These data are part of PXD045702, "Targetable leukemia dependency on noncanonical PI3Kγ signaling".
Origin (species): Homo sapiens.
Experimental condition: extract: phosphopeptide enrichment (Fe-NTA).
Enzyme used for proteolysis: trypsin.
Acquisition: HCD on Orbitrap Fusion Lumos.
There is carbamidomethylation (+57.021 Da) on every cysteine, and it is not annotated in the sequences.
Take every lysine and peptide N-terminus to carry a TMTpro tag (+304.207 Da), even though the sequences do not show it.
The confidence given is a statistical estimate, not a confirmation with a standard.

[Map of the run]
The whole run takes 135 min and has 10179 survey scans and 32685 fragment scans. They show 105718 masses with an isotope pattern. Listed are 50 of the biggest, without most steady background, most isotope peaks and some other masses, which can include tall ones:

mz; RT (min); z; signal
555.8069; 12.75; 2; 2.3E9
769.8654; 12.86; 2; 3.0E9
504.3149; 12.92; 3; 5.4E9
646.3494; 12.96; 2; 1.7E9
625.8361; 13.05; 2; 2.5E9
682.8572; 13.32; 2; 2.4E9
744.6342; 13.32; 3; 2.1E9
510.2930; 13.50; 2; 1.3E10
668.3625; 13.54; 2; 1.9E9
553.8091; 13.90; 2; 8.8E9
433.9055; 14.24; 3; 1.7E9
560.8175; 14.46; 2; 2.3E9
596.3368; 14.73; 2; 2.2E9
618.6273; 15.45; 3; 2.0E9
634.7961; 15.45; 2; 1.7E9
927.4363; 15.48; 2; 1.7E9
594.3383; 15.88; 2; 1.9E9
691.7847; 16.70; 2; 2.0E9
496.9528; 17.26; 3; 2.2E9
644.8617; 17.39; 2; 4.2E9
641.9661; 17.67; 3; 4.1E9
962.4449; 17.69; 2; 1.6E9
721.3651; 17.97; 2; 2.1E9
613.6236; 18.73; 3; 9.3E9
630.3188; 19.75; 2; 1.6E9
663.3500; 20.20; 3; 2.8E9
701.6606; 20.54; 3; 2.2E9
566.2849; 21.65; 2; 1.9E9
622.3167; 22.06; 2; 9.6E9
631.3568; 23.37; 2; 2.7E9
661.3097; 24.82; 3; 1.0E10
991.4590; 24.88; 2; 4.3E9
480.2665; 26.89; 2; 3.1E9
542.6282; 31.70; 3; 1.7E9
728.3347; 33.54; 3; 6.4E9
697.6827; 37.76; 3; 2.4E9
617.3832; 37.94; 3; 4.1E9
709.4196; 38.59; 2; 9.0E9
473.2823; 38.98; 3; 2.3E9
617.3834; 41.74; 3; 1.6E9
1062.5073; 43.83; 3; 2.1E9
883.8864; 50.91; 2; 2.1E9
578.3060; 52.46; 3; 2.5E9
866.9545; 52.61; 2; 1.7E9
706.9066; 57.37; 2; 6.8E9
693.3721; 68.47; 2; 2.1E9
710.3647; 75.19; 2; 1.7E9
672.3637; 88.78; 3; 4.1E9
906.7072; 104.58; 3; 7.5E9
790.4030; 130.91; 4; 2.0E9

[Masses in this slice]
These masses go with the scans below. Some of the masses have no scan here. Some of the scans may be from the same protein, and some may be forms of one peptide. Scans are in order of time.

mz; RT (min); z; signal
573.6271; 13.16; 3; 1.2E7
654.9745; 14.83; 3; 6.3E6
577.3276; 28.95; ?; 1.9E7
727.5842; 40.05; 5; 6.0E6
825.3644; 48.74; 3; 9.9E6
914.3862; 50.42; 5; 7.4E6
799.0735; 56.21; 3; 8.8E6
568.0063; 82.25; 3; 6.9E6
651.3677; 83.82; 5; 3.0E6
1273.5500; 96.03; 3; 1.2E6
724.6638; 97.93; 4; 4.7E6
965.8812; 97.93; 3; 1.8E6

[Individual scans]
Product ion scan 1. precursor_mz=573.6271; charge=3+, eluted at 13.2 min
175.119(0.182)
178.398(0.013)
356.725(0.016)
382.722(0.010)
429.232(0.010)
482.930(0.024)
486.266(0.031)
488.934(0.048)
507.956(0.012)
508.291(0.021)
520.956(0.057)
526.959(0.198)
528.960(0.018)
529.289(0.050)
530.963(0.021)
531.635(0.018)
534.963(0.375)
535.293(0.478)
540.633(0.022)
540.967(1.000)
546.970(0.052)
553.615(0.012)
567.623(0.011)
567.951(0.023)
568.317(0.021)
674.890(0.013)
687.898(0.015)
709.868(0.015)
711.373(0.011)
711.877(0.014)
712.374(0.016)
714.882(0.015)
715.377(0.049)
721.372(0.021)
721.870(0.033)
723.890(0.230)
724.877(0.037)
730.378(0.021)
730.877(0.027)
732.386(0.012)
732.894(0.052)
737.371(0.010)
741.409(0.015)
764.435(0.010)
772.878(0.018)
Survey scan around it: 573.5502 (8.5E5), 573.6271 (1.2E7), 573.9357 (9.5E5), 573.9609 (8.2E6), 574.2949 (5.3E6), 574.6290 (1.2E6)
Assignments: 175.119 [y1], 382.722 [b4-H3PO4^2], 429.232 [y7^2], 486.266 [y4], 540.967 [parent-H3PO4^3], 567.623 [parent-H2O^3], 567.951 [parent-NH3^3], 568.317 [b7-H3PO4^2], 723.890 [b10-H3PO4^2], 764.435 [b4-H3PO4], 772.878 [b10^2]
Rank 1: RSFS[Phospho]SQRPVDR - 55%; else RS[Phospho]FSSQRPVDR - 35%
Localization is not certain.
From: Protein PRRC2C (PRRC2C, Q9Y520)

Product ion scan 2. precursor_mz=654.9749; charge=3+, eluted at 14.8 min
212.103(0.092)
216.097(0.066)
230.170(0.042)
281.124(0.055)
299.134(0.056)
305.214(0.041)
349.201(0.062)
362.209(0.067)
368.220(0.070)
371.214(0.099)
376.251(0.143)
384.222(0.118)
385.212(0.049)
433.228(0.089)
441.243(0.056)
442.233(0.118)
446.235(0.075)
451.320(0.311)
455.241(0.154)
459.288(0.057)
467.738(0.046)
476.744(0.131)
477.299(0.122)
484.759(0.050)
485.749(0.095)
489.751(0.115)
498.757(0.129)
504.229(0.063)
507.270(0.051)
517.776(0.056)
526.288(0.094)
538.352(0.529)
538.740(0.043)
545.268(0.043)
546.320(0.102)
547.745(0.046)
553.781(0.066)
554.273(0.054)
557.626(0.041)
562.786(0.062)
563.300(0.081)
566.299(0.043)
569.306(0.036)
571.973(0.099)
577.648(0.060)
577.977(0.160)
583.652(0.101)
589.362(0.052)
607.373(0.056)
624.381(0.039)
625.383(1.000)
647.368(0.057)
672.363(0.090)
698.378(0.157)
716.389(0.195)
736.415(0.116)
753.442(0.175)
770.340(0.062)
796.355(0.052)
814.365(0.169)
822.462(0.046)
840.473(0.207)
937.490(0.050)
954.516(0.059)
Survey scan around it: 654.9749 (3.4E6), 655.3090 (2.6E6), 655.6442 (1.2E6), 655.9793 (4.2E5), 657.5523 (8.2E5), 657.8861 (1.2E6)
Assignments: 212.103 [int PN], 216.097 [int SQ], 281.124 [int PNS-H2O], 299.134 [int PNS], 305.214 [whole tag], 368.220 [y4-H2O^2], 376.251 [b1], 451.320 [y1], 459.288 [b2-H2O], 477.299 [b2], 517.776 [y7-NH3^2], 526.288 [y7^2], 538.352 [y2], 546.320 [b3-H3PO4], 607.373 [y3-H2O], 625.383 [y3], 647.368 [b4-H3PO4], 736.415 [y4-NH3], 753.442 [y4], 814.365 [b5-H3PO4], 822.462 [y5-H2O], 840.473 [y5], 937.490 [y6-NH3], 954.516 [y6]
Rank 1: ATS[Phospho]TS[Phospho]PNSQSSK - 70%; else ATST[Phospho]S[Phospho]PNSQSSK - 25%
Localization is not certain.
From: Protein PRRC2C (PRRC2C, Q9Y520)

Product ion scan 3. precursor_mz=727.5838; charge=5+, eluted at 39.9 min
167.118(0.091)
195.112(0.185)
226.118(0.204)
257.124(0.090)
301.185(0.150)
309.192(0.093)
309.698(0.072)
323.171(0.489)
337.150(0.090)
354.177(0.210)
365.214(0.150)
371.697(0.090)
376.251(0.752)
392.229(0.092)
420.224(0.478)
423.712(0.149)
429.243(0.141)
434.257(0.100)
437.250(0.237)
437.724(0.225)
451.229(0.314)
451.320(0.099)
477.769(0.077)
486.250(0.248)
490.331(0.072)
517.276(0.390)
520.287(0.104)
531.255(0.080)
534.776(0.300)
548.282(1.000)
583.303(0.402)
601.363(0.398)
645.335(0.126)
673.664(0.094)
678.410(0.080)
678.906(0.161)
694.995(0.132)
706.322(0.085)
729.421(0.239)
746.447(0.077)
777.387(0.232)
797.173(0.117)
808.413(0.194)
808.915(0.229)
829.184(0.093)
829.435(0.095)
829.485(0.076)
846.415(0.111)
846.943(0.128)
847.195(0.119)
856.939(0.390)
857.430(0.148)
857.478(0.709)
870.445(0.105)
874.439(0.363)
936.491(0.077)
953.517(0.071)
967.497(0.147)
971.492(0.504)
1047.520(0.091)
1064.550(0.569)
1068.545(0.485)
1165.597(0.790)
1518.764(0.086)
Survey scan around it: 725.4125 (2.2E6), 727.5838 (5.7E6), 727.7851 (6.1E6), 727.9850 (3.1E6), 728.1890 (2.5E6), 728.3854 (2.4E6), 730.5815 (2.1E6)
Assignments: 167.118 [int PP-CO], 195.112 [int PP], 226.118 [int PQ], 257.124 [int QQ], 323.171 [int QPP], 354.177 [int PQQ], 376.251 [b1], 420.224 [int QPPP], 437.724 [y8^2], 451.229 [int QQPP], 486.250 [y9^2], 517.276 [int PPPPQ], 534.776 [y10^2], 548.282 [int PPPQQ], 583.303 [y11^2], 601.363 [b3], 645.335 [int PPPQQP], 729.421 [b4], 777.387 [y7], 808.413 [y15^2], 808.915 [y15^2 13C], 829.485 [a5], 856.939 [y16^2], 857.478 [b5], 874.439 [y8], 971.492 [y9], 1068.545 [y10], 1165.597 [y11], 1518.764 [y14]
Rank 1: APQQQPPPQQPPPPQPPPQQPPPPPSYSPAR via the M+1 peak - 80%
From: Heterogeneous nuclear ribonucleoprotein U-like protein 1 (HNRNPUL1, Q9BUJ2), if the peptide is right

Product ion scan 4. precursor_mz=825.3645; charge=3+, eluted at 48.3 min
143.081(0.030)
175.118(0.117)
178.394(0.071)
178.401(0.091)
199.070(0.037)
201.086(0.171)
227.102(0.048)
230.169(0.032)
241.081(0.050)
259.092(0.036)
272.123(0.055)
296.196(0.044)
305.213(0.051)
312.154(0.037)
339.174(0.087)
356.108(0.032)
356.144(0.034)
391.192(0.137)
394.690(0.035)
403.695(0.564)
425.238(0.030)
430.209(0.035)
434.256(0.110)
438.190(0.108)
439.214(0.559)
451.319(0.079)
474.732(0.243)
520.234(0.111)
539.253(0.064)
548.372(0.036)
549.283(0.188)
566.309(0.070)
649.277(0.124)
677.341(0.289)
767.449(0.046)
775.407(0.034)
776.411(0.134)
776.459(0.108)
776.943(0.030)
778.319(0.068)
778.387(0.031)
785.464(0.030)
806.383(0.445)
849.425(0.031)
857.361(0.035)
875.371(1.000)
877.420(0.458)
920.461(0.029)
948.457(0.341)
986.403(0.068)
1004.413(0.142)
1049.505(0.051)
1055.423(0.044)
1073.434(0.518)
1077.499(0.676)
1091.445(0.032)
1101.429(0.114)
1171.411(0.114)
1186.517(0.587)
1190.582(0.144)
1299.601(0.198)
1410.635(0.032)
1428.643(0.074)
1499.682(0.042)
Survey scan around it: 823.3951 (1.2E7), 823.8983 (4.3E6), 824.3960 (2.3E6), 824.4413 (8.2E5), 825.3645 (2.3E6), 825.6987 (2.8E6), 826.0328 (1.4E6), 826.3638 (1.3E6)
Assignments: 143.081 [int AA], 175.118 [y1], 201.086 [int EA], 227.102 [int EP], 241.081 [int EE-H2O], 259.092 [int EE], 272.123 [int EAA], 305.213 [whole tag], 356.144 [int EPE], 391.192 [y3], 434.256 [b1], 438.190 [y7^2], 520.234 [y4], 549.283 [b2], 649.277 [y5], 677.341 [b3], 778.319 [y6], 778.387 [a4], 806.383 [b4], 849.425 [a5], 857.361 [y7-H2O], 875.371 [y7], 877.420 [b5], 920.461 [a6], 948.457 [b6], 986.403 [y8-H2O], 1004.413 [y8], 1049.505 [a7], 1073.434 [y9-H3PO4], 1077.499 [b7], 1171.411 [y9], 1186.517 [y10-H3PO4], 1190.582 [b8], 1299.601 [y11-H3PO4], 1428.643 [y12-H3PO4], 1499.682 [y13-H3PO4]
Rank 1: EDQEAAELLS[Phospho]EPEEESER - 99%
From: E3 ubiquitin-protein ligase RNF213 (RNF213, Q63HN8)

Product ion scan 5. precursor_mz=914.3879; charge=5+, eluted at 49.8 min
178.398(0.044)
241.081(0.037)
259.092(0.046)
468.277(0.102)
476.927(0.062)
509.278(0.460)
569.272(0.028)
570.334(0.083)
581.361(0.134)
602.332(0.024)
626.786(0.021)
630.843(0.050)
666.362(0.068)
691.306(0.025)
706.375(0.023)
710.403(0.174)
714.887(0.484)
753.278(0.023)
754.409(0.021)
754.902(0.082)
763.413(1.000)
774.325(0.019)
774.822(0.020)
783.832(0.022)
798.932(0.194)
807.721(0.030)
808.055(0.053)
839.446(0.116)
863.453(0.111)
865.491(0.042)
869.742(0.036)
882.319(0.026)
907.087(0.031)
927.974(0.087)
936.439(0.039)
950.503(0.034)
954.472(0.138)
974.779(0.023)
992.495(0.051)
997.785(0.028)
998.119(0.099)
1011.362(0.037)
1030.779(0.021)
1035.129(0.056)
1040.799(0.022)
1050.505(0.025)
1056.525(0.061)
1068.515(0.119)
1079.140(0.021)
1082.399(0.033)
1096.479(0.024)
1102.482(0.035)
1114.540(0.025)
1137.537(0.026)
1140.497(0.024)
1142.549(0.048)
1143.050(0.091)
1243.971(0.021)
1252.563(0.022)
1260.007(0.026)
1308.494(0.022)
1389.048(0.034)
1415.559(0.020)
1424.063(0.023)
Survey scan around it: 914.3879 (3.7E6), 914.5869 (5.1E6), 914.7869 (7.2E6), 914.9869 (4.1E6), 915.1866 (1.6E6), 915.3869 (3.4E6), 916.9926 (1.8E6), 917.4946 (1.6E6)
Assignments: 241.081 [int EE-H2O], 259.092 [int EE], 468.277 [b1], 476.927 [y15^3], 509.278 [y16^3], 570.334 [y6], 581.361 [b2], 602.332 [y12^2], 630.843 [y13^2], 666.362 [y14^2], 706.375 [y15-NH3^2], 710.403 [b3], 714.887 [y15^2], 754.409 [y16-H2O^2], 754.902 [y16-NH3^2], 763.413 [y16^2], 798.932 [y17^2], 807.721 [y25^3], 808.055 [y25^3 13C], 839.446 [b4], 863.453 [y18^2], 869.742 [y27^3], 927.974 [y19^2], 936.439 [y29^3], 950.503 [y10], 954.472 [b5], 974.779 [y30^3], 992.495 [y20^2], 1050.505 [b6-H2O], 1056.525 [y22^2], 1068.515 [b6], 1137.537 [b7-H3PO4], 1142.549 [y24^2], 1143.050 [y24^2 13C], 1243.971 [b20-H3PO4^2], 1252.563 [b8-H3PO4], 1308.494 [b21-H3PO4^2]
Rank 1: YLEEDNS[Phospho]DES[Phospho]DAEGEHGDGAEEEAPPAGPRPGPEPAGLGR - 99%
From: Protein unc-93 homolog B1 (UNC93B1, Q9H1C4)

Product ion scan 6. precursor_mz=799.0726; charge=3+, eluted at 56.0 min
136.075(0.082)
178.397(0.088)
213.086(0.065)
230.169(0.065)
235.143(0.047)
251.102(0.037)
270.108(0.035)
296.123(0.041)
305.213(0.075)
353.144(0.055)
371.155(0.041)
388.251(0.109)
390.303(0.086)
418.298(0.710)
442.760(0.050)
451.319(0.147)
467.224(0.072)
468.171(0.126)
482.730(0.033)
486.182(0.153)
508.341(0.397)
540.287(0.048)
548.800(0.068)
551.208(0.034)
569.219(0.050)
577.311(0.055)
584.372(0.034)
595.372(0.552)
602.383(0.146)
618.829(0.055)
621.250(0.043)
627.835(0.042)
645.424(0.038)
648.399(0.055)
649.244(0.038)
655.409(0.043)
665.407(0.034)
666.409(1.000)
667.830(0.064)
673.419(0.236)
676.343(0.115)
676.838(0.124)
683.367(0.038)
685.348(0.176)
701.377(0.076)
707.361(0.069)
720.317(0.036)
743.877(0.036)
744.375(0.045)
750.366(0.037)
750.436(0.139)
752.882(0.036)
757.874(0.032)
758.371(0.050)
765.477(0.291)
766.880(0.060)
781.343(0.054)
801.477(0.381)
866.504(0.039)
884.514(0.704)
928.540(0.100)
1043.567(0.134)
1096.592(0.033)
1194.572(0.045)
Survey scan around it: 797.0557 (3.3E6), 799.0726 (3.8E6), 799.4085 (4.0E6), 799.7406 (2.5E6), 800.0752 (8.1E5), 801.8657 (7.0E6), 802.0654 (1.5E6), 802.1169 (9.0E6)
Assignments: 136.075 [Imm-Y], 213.086 [int PN[Deamidated]], 270.108 [int PN[Deamidated]G], 305.213 [whole tag], 371.155 [int PN[Deamidated]GT], 390.303 [a1], 418.298 [b1], 451.319 [y1], 486.182 [int PN[Deamidated]GTD], 508.341 [y2], 584.372 [b3-H2O], 595.372 [y3], 602.383 [b3], 645.424 [a4], 648.399 [y4-H2O], 649.244 [int PN[Deamidated]GTDY], 655.409 [b4-H2O], 666.409 [y4], 673.419 [b4], 707.361 [y11^2], 765.477 [y5], 801.477 [b5], 884.514 [b6-H3PO4], 928.540 [y6], 1043.567 [y7], 1096.592 [b8-H3PO4], 1194.572 [b8]
Rank 1: LPSAQT[Phospho]PN[Deamidated]GTDYVASGK - 90%
From: Protein PRRC2C (PRRC2C, Q9Y520)

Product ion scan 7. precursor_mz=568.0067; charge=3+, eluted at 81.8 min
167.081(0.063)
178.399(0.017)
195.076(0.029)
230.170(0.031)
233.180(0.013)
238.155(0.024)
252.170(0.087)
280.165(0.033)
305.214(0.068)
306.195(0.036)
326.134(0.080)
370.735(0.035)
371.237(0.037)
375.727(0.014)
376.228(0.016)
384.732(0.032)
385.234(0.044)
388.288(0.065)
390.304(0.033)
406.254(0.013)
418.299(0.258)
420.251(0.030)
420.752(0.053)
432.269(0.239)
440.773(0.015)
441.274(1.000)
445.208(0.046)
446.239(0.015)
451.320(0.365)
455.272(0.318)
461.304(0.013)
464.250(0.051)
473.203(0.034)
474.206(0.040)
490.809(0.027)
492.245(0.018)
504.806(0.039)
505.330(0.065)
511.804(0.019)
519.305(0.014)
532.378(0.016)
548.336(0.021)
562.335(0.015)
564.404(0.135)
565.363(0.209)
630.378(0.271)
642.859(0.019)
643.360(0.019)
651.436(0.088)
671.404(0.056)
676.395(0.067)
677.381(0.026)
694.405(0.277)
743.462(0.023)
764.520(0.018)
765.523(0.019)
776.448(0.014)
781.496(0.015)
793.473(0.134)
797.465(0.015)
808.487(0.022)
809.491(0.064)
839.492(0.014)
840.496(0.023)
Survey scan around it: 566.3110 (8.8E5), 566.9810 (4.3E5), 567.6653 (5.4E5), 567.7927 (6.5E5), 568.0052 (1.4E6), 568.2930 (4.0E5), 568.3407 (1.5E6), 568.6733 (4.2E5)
Assignments: 280.165 [int LS[Dehydrated]P], 305.214 [whole tag], 390.304 [a1], 418.299 [b1], 451.320 [y1], 492.245 [int PDLS[Dehydrated]P], 548.336 [y2-NH3], 562.335 [parent-NH3^3], 565.363 [y2], 630.378 [b3], 642.859 [y9^2], 643.360 [y9^2 13C], 676.395 [y3-H2O], 677.381 [y3-NH3], 694.405 [y3], 743.462 [b4], 776.448 [y4-NH3], 793.473 [y4]
Rank 1: LPDLS[Dehydrated]PVENK - 90%
From: Protein PRRC2C (PRRC2C, Q9Y520)

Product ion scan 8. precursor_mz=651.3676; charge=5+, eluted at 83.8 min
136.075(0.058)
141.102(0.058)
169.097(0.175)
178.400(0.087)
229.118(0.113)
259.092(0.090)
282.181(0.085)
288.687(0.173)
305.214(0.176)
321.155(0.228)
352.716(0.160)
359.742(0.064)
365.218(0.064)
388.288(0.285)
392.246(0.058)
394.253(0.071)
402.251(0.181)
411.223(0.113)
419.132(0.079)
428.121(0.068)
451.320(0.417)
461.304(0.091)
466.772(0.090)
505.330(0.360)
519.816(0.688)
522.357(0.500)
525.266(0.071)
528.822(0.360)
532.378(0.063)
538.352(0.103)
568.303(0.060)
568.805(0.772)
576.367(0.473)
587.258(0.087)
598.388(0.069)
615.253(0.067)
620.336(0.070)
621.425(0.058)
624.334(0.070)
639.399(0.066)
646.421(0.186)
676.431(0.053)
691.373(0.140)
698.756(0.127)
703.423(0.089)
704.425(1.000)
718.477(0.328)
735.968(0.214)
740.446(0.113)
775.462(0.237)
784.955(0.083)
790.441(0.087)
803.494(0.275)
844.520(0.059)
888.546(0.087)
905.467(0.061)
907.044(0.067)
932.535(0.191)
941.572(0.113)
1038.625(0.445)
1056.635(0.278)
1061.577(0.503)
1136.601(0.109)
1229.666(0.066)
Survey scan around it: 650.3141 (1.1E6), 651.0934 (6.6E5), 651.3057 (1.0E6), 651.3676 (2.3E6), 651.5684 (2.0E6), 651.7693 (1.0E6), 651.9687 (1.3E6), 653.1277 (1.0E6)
Assignments: 141.102 [int PA-CO], 169.097 [int PA], 229.118 [int VE], 259.092 [int EE], 282.181 [int PAI], 305.214 [whole tag], 359.742 [y4^2], 392.246 [b1], 394.253 [y5-H3PO4^2], 411.223 [int EPAI], 419.132 [int PPGS[Phospho]], 451.320 [y1], 505.330 [b2], 519.816 [y8-H3PO4^2], 522.357 [y2], 525.266 [int PAIEN], 532.378 [int VK], 568.805 [y8^2], 576.367 [b3], 615.253 [int PPGS[Phospho]PV], 621.425 [y3], 624.334 [int PAIENV], 646.421 [int NVK], 676.431 [a4], 704.425 [b4], 718.477 [y4], 735.968 [y9-H3PO4^2], 775.462 [int ENVK], 784.955 [y9^2], 803.494 [b5], 844.520 [y6-H3PO4], 907.044 [y12-H3PO4^2], 932.535 [b6], 941.572 [y7-H3PO4], 1038.625 [y8-H3PO4], 1061.577 [b7], 1136.601 [y8], 1229.666 [b9]
Rank 1: SLAQVEEPAIENVKPPGS[Phospho]PVAK - 99%
From: DNA helicase MCM9 (MCM9, Q9NXL9)

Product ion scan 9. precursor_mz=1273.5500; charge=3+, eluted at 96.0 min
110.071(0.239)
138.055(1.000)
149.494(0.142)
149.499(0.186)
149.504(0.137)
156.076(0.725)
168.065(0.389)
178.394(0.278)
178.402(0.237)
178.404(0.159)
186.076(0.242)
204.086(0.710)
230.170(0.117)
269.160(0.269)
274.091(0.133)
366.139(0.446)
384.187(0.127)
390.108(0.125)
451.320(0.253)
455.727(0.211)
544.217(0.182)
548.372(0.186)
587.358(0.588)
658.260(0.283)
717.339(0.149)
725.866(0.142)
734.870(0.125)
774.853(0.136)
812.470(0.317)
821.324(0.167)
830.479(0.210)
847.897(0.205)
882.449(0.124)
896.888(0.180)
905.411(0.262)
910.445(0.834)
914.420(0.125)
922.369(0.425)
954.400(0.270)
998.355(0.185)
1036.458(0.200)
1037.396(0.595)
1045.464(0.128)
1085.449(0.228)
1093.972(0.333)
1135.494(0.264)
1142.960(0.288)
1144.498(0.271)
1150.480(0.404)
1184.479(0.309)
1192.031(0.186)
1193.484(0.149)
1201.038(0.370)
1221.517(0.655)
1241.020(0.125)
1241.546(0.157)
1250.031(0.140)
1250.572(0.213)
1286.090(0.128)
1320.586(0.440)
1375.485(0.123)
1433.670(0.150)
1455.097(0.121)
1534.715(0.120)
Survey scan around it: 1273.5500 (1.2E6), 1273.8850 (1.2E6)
Assignments: 110.071 [Imm-H], 156.076 [y1], 269.160 [y2], 384.187 [y3], 390.108 [int NCD], 455.727 [b5^2], 544.217 [y4], 587.358 [b3-H3PO4], 658.260 [y5], 717.339 [b10^2], 725.866 [b11-H3PO4^2], 774.853 [b11^2], 812.470 [b5-H3PO4], 821.324 [y6], 847.897 [b13-H3PO4^2], 882.449 [a5], 896.888 [b13^2], 905.411 [b14-H3PO4^2], 910.445 [b5], 922.369 [y7], 954.400 [b14^2], 1036.458 [b16-H3PO4^2], 1037.396 [y8], 1085.449 [b16^2], 1093.972 [b17-H3PO4^2], 1142.960 [b17^2], 1144.498 [b18-H3PO4^2], 1150.480 [y9], 1184.479 [b18-H2O^2], 1193.484 [b18^2], 1201.038 [b19-H3PO4^2], 1221.517 [y10], 1241.020 [b19-H2O^2], 1250.031 [b19^2], 1250.572 [b20-H3PO4^2], 1286.090 [b21-H3PO4^2], 1320.586 [y11], 1433.670 [b10], 1455.097 [y25^2], 1534.715 [y13]
Rank 1: GRS[Phospho]PQPPAEEDEDDFDDTLVAIDTYNCDLH - 99%
From: Heterogeneous nuclear ribonucleoprotein U-like protein 1 (HNRNPUL1, Q9BUJ2)

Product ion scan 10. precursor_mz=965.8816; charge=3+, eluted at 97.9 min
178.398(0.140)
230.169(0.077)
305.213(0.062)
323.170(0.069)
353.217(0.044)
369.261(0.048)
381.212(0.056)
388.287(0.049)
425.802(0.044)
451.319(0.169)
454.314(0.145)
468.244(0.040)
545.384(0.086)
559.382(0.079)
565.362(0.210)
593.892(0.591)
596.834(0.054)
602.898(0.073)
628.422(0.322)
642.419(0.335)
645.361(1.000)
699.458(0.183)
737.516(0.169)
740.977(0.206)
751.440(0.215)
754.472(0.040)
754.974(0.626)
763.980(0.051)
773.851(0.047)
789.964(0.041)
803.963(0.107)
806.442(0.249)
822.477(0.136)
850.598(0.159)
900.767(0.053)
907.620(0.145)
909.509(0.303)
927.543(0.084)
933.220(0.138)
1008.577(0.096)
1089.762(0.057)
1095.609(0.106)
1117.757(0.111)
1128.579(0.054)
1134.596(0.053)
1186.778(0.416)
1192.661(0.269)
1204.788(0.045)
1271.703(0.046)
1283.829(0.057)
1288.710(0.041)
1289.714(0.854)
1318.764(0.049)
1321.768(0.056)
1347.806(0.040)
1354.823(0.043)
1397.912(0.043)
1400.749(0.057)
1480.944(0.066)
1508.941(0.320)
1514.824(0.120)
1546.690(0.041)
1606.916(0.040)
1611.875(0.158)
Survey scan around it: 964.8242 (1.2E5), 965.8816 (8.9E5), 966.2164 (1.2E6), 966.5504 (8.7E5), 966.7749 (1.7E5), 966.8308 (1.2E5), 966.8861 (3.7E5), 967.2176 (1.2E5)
Assignments: 305.213 [whole tag], 323.170 [int PPQ], 369.261 [b1^2], 381.212 [int PPSV], 425.802 [b2^2], 451.319 [y1], 454.314 [b3^2], 468.244 [int PPSVS], 559.382 [b5^2], 565.362 [y2], 593.892 [b6-H3PO4^2], 596.834 [y8^2], 642.419 [b7-H3PO4^2], 645.361 [y9^2], 737.516 [b1], 751.440 [y3], 754.974 [b9-H3PO4^2], 803.963 [b9^2], 806.442 [y12^2], 822.477 [y4], 850.598 [b2], 907.620 [b3], 909.509 [y5], 933.220 [parent-H3PO4^3], 1008.577 [y6], 1089.762 [a5], 1095.609 [y7], 1117.757 [b5], 1186.778 [b6-H3PO4], 1192.661 [y8], 1271.703 [y9-H2O], 1283.829 [b7-H3PO4], 1289.714 [y9], 1400.749 [y10-NH3], 1508.941 [b9-H3PO4], 1514.824 [y11], 1606.916 [b9], 1611.875 [y12]
Rank 1: KLGPIS[Phospho]PPQPPSVSAWNK - 99%
From: Protein PRRC2C (PRRC2C, Q9Y520)

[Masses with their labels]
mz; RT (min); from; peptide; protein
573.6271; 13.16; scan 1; RSFS[Phospho]SQRPVDR (site uncertain); PRRC2C
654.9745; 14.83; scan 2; ATS[Phospho]TS[Phospho]PNSQSSK (site uncertain); PRRC2C
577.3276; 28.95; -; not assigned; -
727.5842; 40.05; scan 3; APQQQPPPQQPPPPQPPPQQPPPPPSYSPAR via the M+1 peak (uncertain); HNRNPUL1, if the peptide is right
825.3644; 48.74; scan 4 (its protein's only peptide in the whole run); EDQEAAELLS[Phospho]EPEEESER; RNF213 (rests on one peptide)
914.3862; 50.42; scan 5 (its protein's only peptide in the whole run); YLEEDNS[Phospho]DES[Phospho]DAEGEHGDGAEEEAPPAGPRPGPEPAGLGR; UNC93B1 (rests on one peptide)
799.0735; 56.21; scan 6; LPSAQT[Phospho]PN[Deamidated]GTDYVASGK; PRRC2C
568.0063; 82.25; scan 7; LPDLS[Dehydrated]PVENK; PRRC2C
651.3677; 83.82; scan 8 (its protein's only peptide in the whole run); SLAQVEEPAIENVKPPGS[Phospho]PVAK; MCM9 (rests on one peptide)
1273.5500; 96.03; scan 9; GRS[Phospho]PQPPAEEDEDDFDDTLVAIDTYNCDLH; HNRNPUL1
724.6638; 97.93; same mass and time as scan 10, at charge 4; KLGPIS[Phospho]PPQPPSVSAWNK; PRRC2C
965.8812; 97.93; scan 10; KLGPIS[Phospho]PPQPPSVSAWNK; PRRC2C

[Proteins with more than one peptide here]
- Scans 1, 2, 6, 7 and 10: 5 peptides of Protein PRRC2C (PRRC2C, Q9Y520). These scans cover residues 1541-1551, 1960-1976, 2008-2025, 2101-2110 and 2690-2701 of its 2896 residues.